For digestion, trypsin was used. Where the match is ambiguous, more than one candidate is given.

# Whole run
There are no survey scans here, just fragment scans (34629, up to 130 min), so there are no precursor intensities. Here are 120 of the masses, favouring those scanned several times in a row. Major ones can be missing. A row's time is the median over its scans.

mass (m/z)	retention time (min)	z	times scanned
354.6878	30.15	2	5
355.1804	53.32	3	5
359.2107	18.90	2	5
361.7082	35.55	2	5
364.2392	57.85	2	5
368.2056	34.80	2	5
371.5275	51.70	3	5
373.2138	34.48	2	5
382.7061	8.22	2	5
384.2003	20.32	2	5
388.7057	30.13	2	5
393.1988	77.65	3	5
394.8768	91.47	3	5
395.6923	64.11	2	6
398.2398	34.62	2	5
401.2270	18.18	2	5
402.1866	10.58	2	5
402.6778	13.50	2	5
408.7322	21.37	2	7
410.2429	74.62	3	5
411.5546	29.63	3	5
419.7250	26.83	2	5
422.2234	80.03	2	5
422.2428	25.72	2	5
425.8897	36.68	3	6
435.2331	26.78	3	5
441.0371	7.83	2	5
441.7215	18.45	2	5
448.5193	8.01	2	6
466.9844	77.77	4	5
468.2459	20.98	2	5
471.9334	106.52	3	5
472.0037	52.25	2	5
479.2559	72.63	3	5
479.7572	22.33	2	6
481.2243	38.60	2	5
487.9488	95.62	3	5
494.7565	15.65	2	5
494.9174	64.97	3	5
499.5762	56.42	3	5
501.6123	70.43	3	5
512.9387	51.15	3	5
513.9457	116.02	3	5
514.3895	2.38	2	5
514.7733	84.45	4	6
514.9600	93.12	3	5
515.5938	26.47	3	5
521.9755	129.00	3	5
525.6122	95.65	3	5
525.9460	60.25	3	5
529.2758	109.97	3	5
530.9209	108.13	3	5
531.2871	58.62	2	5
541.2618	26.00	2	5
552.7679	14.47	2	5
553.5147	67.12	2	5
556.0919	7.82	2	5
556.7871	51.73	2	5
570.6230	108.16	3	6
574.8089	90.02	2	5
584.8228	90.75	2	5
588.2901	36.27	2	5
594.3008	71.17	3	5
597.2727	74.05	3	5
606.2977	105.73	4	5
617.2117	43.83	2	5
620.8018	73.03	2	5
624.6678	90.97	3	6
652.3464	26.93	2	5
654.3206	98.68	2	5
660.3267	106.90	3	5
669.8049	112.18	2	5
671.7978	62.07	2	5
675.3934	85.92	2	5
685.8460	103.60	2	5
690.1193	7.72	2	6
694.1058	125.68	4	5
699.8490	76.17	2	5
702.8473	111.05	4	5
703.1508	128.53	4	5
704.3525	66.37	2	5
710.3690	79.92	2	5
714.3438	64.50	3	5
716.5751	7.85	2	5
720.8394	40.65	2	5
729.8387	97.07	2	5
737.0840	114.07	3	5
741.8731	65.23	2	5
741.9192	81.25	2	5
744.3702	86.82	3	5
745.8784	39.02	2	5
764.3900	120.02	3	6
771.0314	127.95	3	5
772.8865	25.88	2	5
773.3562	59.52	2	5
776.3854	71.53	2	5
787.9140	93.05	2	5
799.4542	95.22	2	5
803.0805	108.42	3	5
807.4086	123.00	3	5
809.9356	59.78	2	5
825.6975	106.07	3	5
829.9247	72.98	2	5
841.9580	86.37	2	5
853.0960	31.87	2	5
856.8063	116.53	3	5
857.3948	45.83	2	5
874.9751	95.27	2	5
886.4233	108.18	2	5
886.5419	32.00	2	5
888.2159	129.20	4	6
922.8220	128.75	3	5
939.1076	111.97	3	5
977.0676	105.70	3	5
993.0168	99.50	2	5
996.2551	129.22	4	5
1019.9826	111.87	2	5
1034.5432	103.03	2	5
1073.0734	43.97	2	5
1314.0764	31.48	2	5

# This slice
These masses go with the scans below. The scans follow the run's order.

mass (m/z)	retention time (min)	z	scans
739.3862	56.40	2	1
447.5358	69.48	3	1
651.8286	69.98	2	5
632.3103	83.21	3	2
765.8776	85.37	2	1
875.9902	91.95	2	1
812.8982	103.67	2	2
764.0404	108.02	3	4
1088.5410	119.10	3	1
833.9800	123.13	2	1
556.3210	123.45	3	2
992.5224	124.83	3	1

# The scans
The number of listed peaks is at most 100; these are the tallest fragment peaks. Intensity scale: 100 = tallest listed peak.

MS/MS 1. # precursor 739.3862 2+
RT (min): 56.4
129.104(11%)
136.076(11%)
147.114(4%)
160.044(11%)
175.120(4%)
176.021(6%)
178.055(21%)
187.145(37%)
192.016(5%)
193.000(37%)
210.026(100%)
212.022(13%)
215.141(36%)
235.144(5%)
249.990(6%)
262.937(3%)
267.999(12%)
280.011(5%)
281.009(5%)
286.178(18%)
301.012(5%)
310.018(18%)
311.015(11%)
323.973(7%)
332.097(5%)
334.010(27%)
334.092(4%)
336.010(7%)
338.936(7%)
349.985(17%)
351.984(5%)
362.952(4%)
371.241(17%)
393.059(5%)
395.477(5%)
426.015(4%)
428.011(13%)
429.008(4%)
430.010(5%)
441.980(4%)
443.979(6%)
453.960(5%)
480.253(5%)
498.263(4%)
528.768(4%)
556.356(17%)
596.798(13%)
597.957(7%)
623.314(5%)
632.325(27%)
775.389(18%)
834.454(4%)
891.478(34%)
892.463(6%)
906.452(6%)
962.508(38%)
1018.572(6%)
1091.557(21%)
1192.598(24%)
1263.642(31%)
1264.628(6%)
Peak identities: 175.120: y_1; 371.241: y_3; 556.356: y_5; 834.454: y_7; 891.478: y_8; 962.508: y_9; 1091.557: y_10; 1192.598: y_11; 596.798: y_11^2; 1263.642: y_12; 632.325: y_12^2; 215.141: b_2; 286.178: b_3; 623.314: y_12-18^2; 498.263: b_5-18; 187.145: a_2; 136.076: Y immonium
Putative peptide: TLATEAGYDGKPVR (prob. 0.99)

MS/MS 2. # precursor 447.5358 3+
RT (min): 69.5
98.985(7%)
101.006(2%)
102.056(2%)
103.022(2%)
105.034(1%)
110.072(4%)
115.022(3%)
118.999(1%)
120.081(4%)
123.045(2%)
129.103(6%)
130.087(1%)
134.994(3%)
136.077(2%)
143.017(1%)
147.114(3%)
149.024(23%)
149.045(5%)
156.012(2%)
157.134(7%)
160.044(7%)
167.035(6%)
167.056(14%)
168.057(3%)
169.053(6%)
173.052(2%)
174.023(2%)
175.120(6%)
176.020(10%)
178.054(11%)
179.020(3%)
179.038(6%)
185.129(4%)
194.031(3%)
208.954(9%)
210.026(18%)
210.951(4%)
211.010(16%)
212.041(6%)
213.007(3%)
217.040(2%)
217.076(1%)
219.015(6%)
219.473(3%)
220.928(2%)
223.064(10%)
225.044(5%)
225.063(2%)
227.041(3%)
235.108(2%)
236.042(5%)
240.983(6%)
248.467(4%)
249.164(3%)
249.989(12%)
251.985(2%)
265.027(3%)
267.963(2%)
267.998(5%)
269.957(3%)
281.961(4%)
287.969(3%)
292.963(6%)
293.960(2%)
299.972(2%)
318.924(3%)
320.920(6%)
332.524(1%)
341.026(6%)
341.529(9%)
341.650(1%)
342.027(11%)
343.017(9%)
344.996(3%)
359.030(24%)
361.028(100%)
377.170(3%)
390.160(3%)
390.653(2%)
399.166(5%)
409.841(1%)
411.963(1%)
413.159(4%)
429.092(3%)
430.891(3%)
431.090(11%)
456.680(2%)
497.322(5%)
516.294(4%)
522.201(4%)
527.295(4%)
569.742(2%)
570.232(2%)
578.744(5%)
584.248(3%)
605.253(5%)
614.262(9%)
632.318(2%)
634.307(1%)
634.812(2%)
Peak identities: 175.120: y_1; 516.294: y_5; 399.166: y_7^2; 456.680: y_8^2; 522.201: y_9^2; 578.744: y_10^2; 614.262: y_11^2; 409.841: y_11^3; 185.129: b_2; 390.160: y_7-18^2; 390.653: y_7-17^2; 569.742: y_10-18^2; 570.232: y_10-17^2; 605.253: y_11-18^2; 157.134: a_2
Putative peptide: LAIMDQDGANVR and a calcium ion in place of two protons (+37.947 Da), position not fixed by the fragments (prob. 0.40)

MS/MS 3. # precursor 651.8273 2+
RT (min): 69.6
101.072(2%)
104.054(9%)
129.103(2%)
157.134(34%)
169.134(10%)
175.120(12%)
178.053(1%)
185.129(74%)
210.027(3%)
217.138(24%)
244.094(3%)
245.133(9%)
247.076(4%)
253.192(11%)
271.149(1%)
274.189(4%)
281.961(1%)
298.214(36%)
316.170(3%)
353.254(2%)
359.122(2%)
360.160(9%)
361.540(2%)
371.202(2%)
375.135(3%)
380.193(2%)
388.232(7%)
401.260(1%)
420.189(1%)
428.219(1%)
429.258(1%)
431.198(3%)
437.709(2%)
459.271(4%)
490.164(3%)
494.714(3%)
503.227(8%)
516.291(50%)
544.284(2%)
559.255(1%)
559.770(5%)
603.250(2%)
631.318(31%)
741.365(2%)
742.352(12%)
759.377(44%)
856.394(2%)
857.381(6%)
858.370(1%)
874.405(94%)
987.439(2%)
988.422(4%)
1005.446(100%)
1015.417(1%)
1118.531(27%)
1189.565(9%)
Peak identities: 175.120: y_1; 274.189: y_2; 388.232: y_3; 459.271: y_4; 516.291: y_5; 631.318: y_6; 759.377: y_7; 380.193: y_7^2; 874.405: y_8; 437.709: y_8^2; 1005.446: y_9; 503.227: y_9^2; 1118.531: y_10; 559.770: y_10^2; 1189.565: y_11; 185.129: b_2; 298.214: b_3; 429.258: b_4; 544.284: b_5; 371.202: y_3-17; 741.365: y_7-18; 742.352: y_7-17; 856.394: y_8-18; 857.381: y_8-17; 987.439: y_9-18; 988.422: y_9-17; 494.714: y_9-17^2; 157.134: a_2; 401.260: a_4; 217.138: internal IM-28; 244.094: internal DQ; 245.133: internal IM; 247.076: internal MD; 316.170: internal AIM; 359.122: internal DQD; 360.160: internal IMD; 375.135: internal MDQ; 431.198: internal AIMD; 490.164: internal MDQD; 101.072: Q immonium; 104.054: M immonium
Putative peptide: LAIMDQDGANVR (prob. 0.99)

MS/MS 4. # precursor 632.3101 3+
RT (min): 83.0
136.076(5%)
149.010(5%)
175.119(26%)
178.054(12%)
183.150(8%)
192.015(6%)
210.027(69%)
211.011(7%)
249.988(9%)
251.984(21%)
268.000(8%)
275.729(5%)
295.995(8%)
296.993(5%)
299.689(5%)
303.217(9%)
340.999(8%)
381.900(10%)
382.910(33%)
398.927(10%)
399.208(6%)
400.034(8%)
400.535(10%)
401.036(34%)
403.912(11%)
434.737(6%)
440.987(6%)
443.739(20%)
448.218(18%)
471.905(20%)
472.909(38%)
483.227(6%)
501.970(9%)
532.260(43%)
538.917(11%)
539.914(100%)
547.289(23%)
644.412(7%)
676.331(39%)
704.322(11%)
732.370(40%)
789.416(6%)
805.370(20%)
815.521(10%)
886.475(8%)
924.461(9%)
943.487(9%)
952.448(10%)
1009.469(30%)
Peak identities: 175.119: y_1; 448.218: y_4; 547.289: y_5; 676.331: y_6; 789.416: y_7; 886.475: y_8; 443.739: y_8^2; 943.487: y_9; 704.322: b_6; 805.370: b_7; 952.448: b_8; 1009.469: b_9; 434.737: y_8-18^2
Putative peptide: TRTETDTFGPIEVASDR (prob. 0.99)

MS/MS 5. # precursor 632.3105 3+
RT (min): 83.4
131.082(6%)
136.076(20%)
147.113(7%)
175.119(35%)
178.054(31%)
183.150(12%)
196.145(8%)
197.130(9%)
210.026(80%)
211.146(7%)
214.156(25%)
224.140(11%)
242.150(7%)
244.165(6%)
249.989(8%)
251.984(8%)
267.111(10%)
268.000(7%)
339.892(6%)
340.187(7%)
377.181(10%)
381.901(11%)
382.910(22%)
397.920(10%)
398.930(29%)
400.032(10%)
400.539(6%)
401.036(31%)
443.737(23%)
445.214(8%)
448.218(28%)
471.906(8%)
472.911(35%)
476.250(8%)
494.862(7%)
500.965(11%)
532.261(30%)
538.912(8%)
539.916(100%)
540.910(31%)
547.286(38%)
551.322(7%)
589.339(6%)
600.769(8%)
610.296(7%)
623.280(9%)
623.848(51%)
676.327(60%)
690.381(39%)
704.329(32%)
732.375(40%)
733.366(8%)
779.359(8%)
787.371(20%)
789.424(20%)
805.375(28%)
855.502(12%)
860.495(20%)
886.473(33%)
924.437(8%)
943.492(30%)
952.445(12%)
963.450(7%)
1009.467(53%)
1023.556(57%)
The same precursor as scan 4 and at about the same time. Recurring here: scan 4's y_1, y_4, y_5, y_6, y_7, y_8, y_8^2 and y_9.
Peak identities: 175.119: y_1; 377.181: y_3; 448.218: y_4; 547.286: y_5; 676.327: y_6; 789.424: y_7; 886.473: y_8; 443.737: y_8^2; 943.492: y_9; 704.329: b_6; 805.375: b_7; 952.445: b_8; 1009.467: b_9; 610.296: b_11^2; 787.371: b_7-18; 340.187: internal PIE
Putative peptide: TRTETDTFGPIEVASDR (prob. 0.99)
Looks chimeric with: QLYGLTIATER (2+), giving 242.150: b_2; 476.250: y_4; 589.339: y_5; 690.381: y_6; 860.495: b_8; 1023.556: y_9

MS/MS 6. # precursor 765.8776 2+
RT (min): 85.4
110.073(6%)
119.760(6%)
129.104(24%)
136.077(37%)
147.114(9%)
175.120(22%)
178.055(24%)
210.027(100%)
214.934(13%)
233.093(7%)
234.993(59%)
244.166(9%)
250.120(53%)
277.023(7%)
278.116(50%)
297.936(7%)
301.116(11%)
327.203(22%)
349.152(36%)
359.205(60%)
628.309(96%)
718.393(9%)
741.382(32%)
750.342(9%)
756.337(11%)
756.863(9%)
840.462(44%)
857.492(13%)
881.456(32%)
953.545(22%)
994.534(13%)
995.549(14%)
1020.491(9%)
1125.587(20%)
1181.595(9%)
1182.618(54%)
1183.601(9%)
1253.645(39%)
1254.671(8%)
Peak identities: 175.120: y_1; 359.205: y_3; 628.309: y_6; 741.382: y_7; 840.462: y_8; 953.545: y_9; 1125.587: y_11; 1182.618: y_12; 1253.645: y_13; 278.116: b_2; 349.152: b_3; 250.120: a_2; 301.116: internal AGGD; 136.077: Y immonium
Putative peptide: NYAGGDIVLPGDPSR (prob. 0.99)

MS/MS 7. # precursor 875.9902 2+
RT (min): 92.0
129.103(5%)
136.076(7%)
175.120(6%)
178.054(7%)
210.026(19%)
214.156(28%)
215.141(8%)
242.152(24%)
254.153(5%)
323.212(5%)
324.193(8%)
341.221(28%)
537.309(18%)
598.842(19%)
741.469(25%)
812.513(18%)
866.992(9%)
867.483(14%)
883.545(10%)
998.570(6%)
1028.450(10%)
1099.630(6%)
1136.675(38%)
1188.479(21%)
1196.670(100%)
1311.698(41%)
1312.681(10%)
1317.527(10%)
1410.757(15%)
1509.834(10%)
Peak identities: 175.120: y_1; 741.469: y_7; 812.513: y_8; 998.570: y_10; 1099.630: y_11; 1196.670: y_12; 598.842: y_12^2; 1311.698: y_13; 1410.757: y_14; 1509.834: y_15; 242.152: b_2; 341.221: b_3; 323.212: b_3-18; 324.193: b_3-17; 537.309: b_5-18; 214.156: a_2; 866.992: prec-18^2; 867.483: prec-17^2; 215.141: internal TI
Putative peptide: QIVVDPTGEAPGTIVVR (prob. 0.99)

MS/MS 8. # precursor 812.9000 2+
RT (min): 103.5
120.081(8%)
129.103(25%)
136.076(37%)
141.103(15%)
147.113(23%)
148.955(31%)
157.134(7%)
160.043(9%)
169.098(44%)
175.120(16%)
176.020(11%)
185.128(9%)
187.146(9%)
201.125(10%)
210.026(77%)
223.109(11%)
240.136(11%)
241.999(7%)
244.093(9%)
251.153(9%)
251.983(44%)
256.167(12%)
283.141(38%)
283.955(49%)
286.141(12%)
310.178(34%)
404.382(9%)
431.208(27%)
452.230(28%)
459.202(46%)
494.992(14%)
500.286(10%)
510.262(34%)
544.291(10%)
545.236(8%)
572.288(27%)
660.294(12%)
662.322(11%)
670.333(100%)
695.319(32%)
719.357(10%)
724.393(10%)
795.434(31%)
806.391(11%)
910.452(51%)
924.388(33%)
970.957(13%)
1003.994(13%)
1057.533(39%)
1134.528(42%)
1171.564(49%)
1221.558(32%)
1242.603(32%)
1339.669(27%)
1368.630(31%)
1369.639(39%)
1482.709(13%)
Peak identities: 147.113: y_1; 310.178: y_2; 510.262: y_4; 724.393: y_6; 795.434: y_7; 910.452: y_8; 1057.533: y_9; 1171.564: y_10; 1242.603: y_11; 1339.669: y_12; 670.333: y_12^2; 286.141: b_3; 129.103: y_1-18; 283.141: internal PAN; 545.236: internal PANFD; 120.081: F immonium; 136.076: Y immonium
Putative peptide: GDLPANFDATIAEYK (prob. 0.99)

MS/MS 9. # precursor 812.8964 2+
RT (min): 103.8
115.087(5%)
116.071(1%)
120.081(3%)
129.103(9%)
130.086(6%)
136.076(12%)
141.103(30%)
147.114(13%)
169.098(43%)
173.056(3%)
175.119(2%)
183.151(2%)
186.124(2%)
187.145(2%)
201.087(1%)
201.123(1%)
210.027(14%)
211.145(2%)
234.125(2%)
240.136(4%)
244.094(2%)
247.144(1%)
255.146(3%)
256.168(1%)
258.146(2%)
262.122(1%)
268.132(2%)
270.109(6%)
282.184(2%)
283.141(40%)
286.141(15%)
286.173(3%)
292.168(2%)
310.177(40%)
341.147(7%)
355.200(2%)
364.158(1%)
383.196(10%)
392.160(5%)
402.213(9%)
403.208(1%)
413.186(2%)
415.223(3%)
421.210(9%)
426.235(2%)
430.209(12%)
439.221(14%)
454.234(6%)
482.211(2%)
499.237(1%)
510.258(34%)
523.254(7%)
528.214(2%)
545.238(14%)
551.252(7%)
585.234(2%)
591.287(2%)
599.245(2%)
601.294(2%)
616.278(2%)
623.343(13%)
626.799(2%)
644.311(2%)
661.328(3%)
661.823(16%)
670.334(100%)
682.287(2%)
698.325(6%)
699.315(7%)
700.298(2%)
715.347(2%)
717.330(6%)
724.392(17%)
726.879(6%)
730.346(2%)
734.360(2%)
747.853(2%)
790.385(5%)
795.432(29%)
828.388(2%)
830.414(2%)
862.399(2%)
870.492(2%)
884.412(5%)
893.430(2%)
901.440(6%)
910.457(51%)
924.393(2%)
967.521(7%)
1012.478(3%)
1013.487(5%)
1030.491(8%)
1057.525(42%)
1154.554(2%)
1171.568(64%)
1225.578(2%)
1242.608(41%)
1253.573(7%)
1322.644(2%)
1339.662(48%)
The same precursor as scan 8 and at about the same time. Shared peaks include that scan's y_6, y_7, y_8, y_9, y_10, y_11, y_12 and y_12^2.
Peak identities: 147.114: y_1; 310.177: y_2; 439.221: y_3; 510.258: y_4; 623.343: y_5; 724.392: y_6; 795.432: y_7; 910.457: y_8; 1057.525: y_9; 1171.568: y_10; 1242.608: y_11; 1339.662: y_12; 670.334: y_12^2; 726.879: y_13^2; 173.056: b_2; 286.141: b_3; 383.196: b_4; 454.234: b_5; 715.347: b_7; 129.103: y_1-18; 130.086: y_1-17; 292.168: y_2-18; 421.210: y_3-18; 893.430: y_8-17; 1225.578: y_11-17; 1322.644: y_12-17; 661.328: y_12-18^2; 661.823: y_12-17^2; 268.132: b_3-18; 551.252: b_6-17; 698.325: b_7-17; 258.146: a_3; 355.200: a_4; 426.235: a_5; 141.103: internal PA-28; 169.098: internal PA; 183.151: internal LP-28; 201.087: internal AE; 211.145: internal LP; 234.125: internal NF-28; 262.122: internal NF; 282.184: internal LPA; 283.141: internal PAN; 415.223: internal TIAE; 430.209: internal PANF; 545.238: internal PANFD; 616.278: internal PANFDA; 120.081: F immonium; 136.076: Y immonium
Putative peptide: GDLPANFDATIAEYK (prob. 0.99)

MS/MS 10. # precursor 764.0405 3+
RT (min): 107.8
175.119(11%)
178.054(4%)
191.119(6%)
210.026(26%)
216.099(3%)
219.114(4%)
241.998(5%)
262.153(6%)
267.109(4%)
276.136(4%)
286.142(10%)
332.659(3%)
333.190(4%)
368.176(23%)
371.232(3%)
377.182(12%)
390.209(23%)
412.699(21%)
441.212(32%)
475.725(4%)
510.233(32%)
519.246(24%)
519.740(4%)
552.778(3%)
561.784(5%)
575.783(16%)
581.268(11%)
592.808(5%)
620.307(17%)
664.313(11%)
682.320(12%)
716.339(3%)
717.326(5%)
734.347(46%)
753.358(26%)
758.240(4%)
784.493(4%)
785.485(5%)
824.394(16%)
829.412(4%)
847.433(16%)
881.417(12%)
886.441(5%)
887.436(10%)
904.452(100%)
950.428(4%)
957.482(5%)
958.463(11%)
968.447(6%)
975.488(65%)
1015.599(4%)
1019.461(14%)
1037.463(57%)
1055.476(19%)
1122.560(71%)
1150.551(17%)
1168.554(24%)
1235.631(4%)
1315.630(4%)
Peak identities: 175.119: y_1; 262.153: y_2; 333.190: y_3; 390.209: y_4; 620.307: y_6; 734.347: y_7; 847.433: y_8; 904.452: y_9; 975.488: y_10; 1122.560: y_11; 561.784: y_11^2; 1235.631: y_12; 581.268: b_5; 682.320: b_6; 753.358: b_7; 377.182: b_7^2; 824.394: b_8; 412.699: b_8^2; 881.417: b_9; 441.212: b_9^2; 968.447: b_10; 1055.476: b_11; 1168.554: b_12; 1315.630: b_13; 886.441: b_18^2; 716.339: y_7-18; 717.326: y_7-17; 829.412: y_8-18; 887.436: y_9-17; 957.482: y_10-18; 958.463: y_10-17; 552.778: y_11-18^2; 664.313: b_6-18; 332.659: b_6-18^2; 368.176: b_7-18^2; 950.428: b_10-18; 475.725: b_10-18^2; 1037.463: b_11-18; 1150.551: b_12-18; 575.783: b_12-18^2; 191.119: internal FA-28; 216.099: internal NT; 219.114: internal FA; 276.136: internal FAG
Putative peptide: HTDNLTAAGSSIFAGLNTEGASR (prob. 0.99)

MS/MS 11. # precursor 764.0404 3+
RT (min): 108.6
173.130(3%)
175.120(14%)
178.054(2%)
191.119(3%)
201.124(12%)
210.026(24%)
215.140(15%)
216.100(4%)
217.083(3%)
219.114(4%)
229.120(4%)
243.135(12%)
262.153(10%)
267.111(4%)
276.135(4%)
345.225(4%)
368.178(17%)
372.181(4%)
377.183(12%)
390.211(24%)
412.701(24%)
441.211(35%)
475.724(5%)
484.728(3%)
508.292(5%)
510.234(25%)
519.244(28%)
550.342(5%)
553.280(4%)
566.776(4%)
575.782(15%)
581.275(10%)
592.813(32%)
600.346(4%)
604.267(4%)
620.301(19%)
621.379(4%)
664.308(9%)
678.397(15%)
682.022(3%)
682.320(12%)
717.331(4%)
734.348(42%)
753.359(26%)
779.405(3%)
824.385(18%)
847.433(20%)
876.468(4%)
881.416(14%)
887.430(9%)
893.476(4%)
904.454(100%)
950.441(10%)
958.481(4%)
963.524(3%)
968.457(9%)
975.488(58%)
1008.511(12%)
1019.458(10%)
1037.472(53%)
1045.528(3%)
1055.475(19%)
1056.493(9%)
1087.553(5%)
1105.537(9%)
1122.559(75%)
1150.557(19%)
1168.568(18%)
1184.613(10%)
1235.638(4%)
The same precursor as scan 10. The peaks in common include scan 10's y_4, y_6, y_7, y_8, y_9, y_10, y_11 and y_12.
Peak identities: 175.120: y_1; 262.153: y_2; 390.211: y_4; 620.301: y_6; 734.348: y_7; 847.433: y_8; 904.454: y_9; 975.488: y_10; 1122.559: y_11; 1235.638: y_12; 581.275: b_5; 682.320: b_6; 753.359: b_7; 377.183: b_7^2; 824.385: b_8; 412.701: b_8^2; 881.416: b_9; 441.211: b_9^2; 968.457: b_10; 484.728: b_10^2; 1055.475: b_11; 1168.568: b_12; 887.430: y_9-17; 1105.537: y_11-17; 664.308: b_6-18; 368.178: b_7-18^2; 950.441: b_10-18; 475.724: b_10-18^2; 1037.472: b_11-18; 519.244: b_11-18^2; 1150.557: b_12-18; 575.782: b_12-18^2; 553.280: a_5; 173.130: internal SI-28; 191.119: internal FA-28; 201.124: internal SI; 215.140: internal LT; 216.100: internal NT; 217.083: internal TD; 219.114: internal FA; 276.135: internal FAG
Putative peptide: HTDNLTAAGSSIFAGLNTEGASR (prob. 0.99)

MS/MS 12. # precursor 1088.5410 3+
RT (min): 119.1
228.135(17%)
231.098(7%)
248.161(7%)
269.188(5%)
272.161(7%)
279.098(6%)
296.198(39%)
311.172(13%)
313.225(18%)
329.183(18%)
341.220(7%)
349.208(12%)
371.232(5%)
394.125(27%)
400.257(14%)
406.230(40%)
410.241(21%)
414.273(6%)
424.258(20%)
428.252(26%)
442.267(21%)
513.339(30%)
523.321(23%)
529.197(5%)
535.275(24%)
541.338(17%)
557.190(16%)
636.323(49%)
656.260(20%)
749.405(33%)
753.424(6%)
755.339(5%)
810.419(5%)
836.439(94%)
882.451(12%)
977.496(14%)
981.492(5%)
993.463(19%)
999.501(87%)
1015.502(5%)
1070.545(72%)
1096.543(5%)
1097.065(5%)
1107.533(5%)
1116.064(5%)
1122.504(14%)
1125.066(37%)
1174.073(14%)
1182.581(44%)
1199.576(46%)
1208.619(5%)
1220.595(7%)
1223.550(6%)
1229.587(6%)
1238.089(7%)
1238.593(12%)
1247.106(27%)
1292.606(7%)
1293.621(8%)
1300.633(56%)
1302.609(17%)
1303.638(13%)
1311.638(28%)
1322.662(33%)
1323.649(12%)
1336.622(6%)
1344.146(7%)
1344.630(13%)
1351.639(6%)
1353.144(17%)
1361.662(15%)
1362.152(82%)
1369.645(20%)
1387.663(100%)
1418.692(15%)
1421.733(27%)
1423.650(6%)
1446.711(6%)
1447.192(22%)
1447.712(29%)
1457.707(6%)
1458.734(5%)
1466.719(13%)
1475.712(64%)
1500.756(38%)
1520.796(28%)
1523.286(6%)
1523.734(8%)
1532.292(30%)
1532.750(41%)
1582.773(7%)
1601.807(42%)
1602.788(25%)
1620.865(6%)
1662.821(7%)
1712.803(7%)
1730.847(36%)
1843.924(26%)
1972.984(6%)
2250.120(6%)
Peak identities: 248.161: y_2; 349.208: y_3; 406.230: y_4; 535.275: y_5; 636.323: y_6; 749.405: y_7; 836.439: y_8; 999.501: y_9; 1070.545: y_10; 1199.576: y_11; 1300.633: y_12; 1387.663: y_13; 1500.756: y_14; 1601.807: y_15; 1730.847: y_16; 1843.924: y_17; 1096.543: y_20^2; 1125.066: y_21^2; 1182.581: y_22^2; 1247.106: y_23^2; 1311.638: y_24^2; 1362.152: y_25^2; 1418.692: y_26^2; 1447.192: y_27^2; 1475.712: y_28^2; 1582.773: y_30^2; 371.232: b_4; 428.252: b_5; 541.338: b_6; 1015.502: b_10; 1292.606: b_13; 1662.821: b_16; 882.451: b_17^2; 981.492: y_9-18; 1369.645: y_13-18; 1712.803: y_16-18; 977.496: y_18-18^2; 1116.064: y_21-18^2; 1174.073: y_22-17^2; 1238.089: y_23-18^2; 1238.593: y_23-17^2; 1302.609: y_24-18^2; 1353.144: y_25-18^2; 1466.719: y_28-18^2; 1523.734: y_29-17^2; 296.198: b_3-18; 410.241: b_5-18; 523.321: b_6-18; 753.424: b_8-18; 400.257: a_5; 513.339: a_6; 228.135: internal LGG; 231.098: internal TE; 272.161: internal TLG; 329.183: internal TLGG; 341.220: internal LGGI
Putative peptide: VTLGGITEEN[Deamidated]GGYKIETLSTEAYSLTEGTTK (prob. 0.99)

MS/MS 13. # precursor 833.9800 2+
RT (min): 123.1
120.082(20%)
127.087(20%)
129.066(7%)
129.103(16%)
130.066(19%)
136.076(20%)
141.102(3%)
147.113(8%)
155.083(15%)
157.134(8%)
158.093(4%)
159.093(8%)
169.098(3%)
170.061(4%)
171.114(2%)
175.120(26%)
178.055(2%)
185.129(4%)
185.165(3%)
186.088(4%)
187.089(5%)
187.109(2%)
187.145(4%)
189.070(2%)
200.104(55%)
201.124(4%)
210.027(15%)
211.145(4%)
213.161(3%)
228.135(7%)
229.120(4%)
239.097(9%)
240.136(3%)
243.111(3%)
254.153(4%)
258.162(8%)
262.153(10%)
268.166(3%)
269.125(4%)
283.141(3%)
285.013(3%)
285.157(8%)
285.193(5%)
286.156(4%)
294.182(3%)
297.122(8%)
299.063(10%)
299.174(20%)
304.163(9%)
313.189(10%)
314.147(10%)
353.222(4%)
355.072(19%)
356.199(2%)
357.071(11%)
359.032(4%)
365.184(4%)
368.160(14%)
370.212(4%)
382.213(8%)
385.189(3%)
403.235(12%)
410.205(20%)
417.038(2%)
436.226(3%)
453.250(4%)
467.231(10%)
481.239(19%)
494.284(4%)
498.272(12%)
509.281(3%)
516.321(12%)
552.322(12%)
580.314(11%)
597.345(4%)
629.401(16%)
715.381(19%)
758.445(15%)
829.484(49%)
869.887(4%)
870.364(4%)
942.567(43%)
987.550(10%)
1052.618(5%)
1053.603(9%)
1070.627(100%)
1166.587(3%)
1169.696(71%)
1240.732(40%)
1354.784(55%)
Peak identities: 175.120: y_1; 304.163: y_2; 403.235: y_3; 516.321: y_4; 629.401: y_5; 758.445: y_6; 829.484: y_7; 942.567: y_8; 1070.627: y_9; 1169.696: y_10; 1240.732: y_11; 1354.784: y_12; 129.066: b_2; 200.104: b_3; 313.189: b_4; 498.272: b_6; 597.345: b_7; 158.093: y_1-17; 286.156: y_2-18; 1052.618: y_9-18; 1053.603: y_9-17; 410.205: b_5-17; 481.239: b_6-17; 580.314: b_7-17; 285.193: a_4; 157.134: internal AL-28; 171.114: internal AV; 185.129: internal AL; 185.165: internal LV-28; 186.088: internal NA; 201.124: internal VE-28; 213.161: internal LV; 228.135: internal LN; 229.120: internal VE; 285.157: internal NAV; 299.174: internal ALN; 370.212: internal AALN
Putative peptide: GAALNAVQIAELLVER (prob. 0.99)

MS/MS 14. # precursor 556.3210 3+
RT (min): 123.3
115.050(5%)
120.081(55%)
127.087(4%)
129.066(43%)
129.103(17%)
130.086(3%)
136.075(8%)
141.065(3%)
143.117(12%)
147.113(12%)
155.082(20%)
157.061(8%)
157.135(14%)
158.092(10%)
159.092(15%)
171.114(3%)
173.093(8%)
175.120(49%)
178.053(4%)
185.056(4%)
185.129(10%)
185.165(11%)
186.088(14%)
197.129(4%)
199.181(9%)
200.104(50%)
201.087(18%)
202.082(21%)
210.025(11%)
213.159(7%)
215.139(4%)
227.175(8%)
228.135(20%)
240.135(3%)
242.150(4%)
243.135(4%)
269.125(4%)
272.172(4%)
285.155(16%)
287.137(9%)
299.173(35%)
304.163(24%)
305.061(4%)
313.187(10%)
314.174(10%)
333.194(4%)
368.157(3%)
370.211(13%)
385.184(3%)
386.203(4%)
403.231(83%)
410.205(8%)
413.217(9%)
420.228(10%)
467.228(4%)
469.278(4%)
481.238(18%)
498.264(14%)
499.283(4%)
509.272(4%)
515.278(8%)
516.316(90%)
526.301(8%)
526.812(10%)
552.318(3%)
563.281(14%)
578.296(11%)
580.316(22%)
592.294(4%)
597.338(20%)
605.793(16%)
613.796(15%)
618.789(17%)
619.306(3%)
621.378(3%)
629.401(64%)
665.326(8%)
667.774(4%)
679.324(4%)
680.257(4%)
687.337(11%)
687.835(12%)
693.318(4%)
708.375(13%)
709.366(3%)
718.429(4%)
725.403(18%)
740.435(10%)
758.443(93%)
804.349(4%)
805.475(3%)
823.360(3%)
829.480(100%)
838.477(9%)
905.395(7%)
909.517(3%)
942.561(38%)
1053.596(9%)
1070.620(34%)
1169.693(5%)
Same neutral mass as scan 13, at another charge and at about the same time. Recurring here: that scan's y_3, y_4, y_5, y_6, y_7, y_8, y_9 and y_10.
Peak identities: 175.120: y_1; 304.163: y_2; 403.231: y_3; 516.316: y_4; 629.401: y_5; 758.443: y_6; 829.480: y_7; 942.561: y_8; 1070.620: y_9; 1169.693: y_10; 805.475: y_15^2; 129.066: b_2; 200.104: b_3; 313.187: b_4; 498.264: b_6; 597.338: b_7; 725.403: b_8; 838.477: b_9; 909.517: b_10; 158.092: y_1-17; 287.137: y_2-17; 386.203: y_3-17; 740.435: y_6-18; 1053.596: y_9-17; 526.812: y_9-18^2; 410.205: b_5-17; 481.238: b_6-17; 580.316: b_7-17; 708.375: b_8-17; 143.117: internal AV-28; 157.135: internal AL-28; 171.114: internal AV; 173.093: internal AE-28; 185.129: internal AL; 185.165: internal LV-28; 186.088: internal NA; 199.181: internal LL-28; 201.087: internal AE; 213.159: internal LV; 215.139: internal EL-28; 227.175: internal LL; 228.135: internal LN; 242.150: internal QI; 243.135: internal EL; 285.155: internal NAV; 299.173: internal ALN; 314.174: internal IAE; 370.211: internal AALN; 413.217: internal NAVQ
Putative peptide: GAALNAVQIAELLVER (prob. 0.99)

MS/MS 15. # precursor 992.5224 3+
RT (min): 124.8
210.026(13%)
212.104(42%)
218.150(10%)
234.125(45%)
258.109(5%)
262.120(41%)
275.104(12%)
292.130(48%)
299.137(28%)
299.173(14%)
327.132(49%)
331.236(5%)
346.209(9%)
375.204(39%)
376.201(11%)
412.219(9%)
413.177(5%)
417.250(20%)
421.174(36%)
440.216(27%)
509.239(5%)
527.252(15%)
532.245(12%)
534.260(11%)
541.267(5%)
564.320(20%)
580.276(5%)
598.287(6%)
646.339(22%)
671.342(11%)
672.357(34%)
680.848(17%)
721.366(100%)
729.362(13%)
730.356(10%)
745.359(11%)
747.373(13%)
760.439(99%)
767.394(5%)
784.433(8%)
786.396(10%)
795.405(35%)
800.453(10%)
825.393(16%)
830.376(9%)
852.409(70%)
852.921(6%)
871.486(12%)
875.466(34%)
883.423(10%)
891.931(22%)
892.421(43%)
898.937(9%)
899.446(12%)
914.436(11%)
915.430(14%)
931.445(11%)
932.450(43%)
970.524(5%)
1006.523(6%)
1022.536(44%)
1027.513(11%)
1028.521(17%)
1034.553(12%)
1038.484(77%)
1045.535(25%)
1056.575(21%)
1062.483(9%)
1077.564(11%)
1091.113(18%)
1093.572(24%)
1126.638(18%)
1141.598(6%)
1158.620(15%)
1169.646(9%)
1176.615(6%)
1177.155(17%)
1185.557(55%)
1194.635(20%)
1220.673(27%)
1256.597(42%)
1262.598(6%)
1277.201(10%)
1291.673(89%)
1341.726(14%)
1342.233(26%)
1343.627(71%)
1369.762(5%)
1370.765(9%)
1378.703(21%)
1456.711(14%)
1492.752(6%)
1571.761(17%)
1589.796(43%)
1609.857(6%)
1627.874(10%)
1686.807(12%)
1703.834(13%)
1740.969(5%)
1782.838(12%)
Peak identities: no assignments
Putative peptide: unidentified

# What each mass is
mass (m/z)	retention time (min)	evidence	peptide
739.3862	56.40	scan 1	TLATEAGYDGKPVR
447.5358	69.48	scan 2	LAIMDQDGANVR, carrying a calcium ion in place of two protons (+37.947 Da) at an undetermined site (only a guess)
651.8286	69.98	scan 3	LAIMDQDGANVR
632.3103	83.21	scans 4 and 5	TRTETDTFGPIEVASDR
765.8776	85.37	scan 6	NYAGGDIVLPGDPSR
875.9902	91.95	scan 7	QIVVDPTGEAPGTIVVR
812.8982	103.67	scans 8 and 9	GDLPANFDATIAEYK
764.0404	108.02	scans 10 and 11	HTDNLTAAGSSIFAGLNTEGASR
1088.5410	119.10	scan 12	VTLGGITEEN[Deamidated]GGYKIETLSTEAYSLTEGTTK
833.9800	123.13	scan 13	GAALNAVQIAELLVER
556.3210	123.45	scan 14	GAALNAVQIAELLVER
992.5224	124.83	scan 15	unknown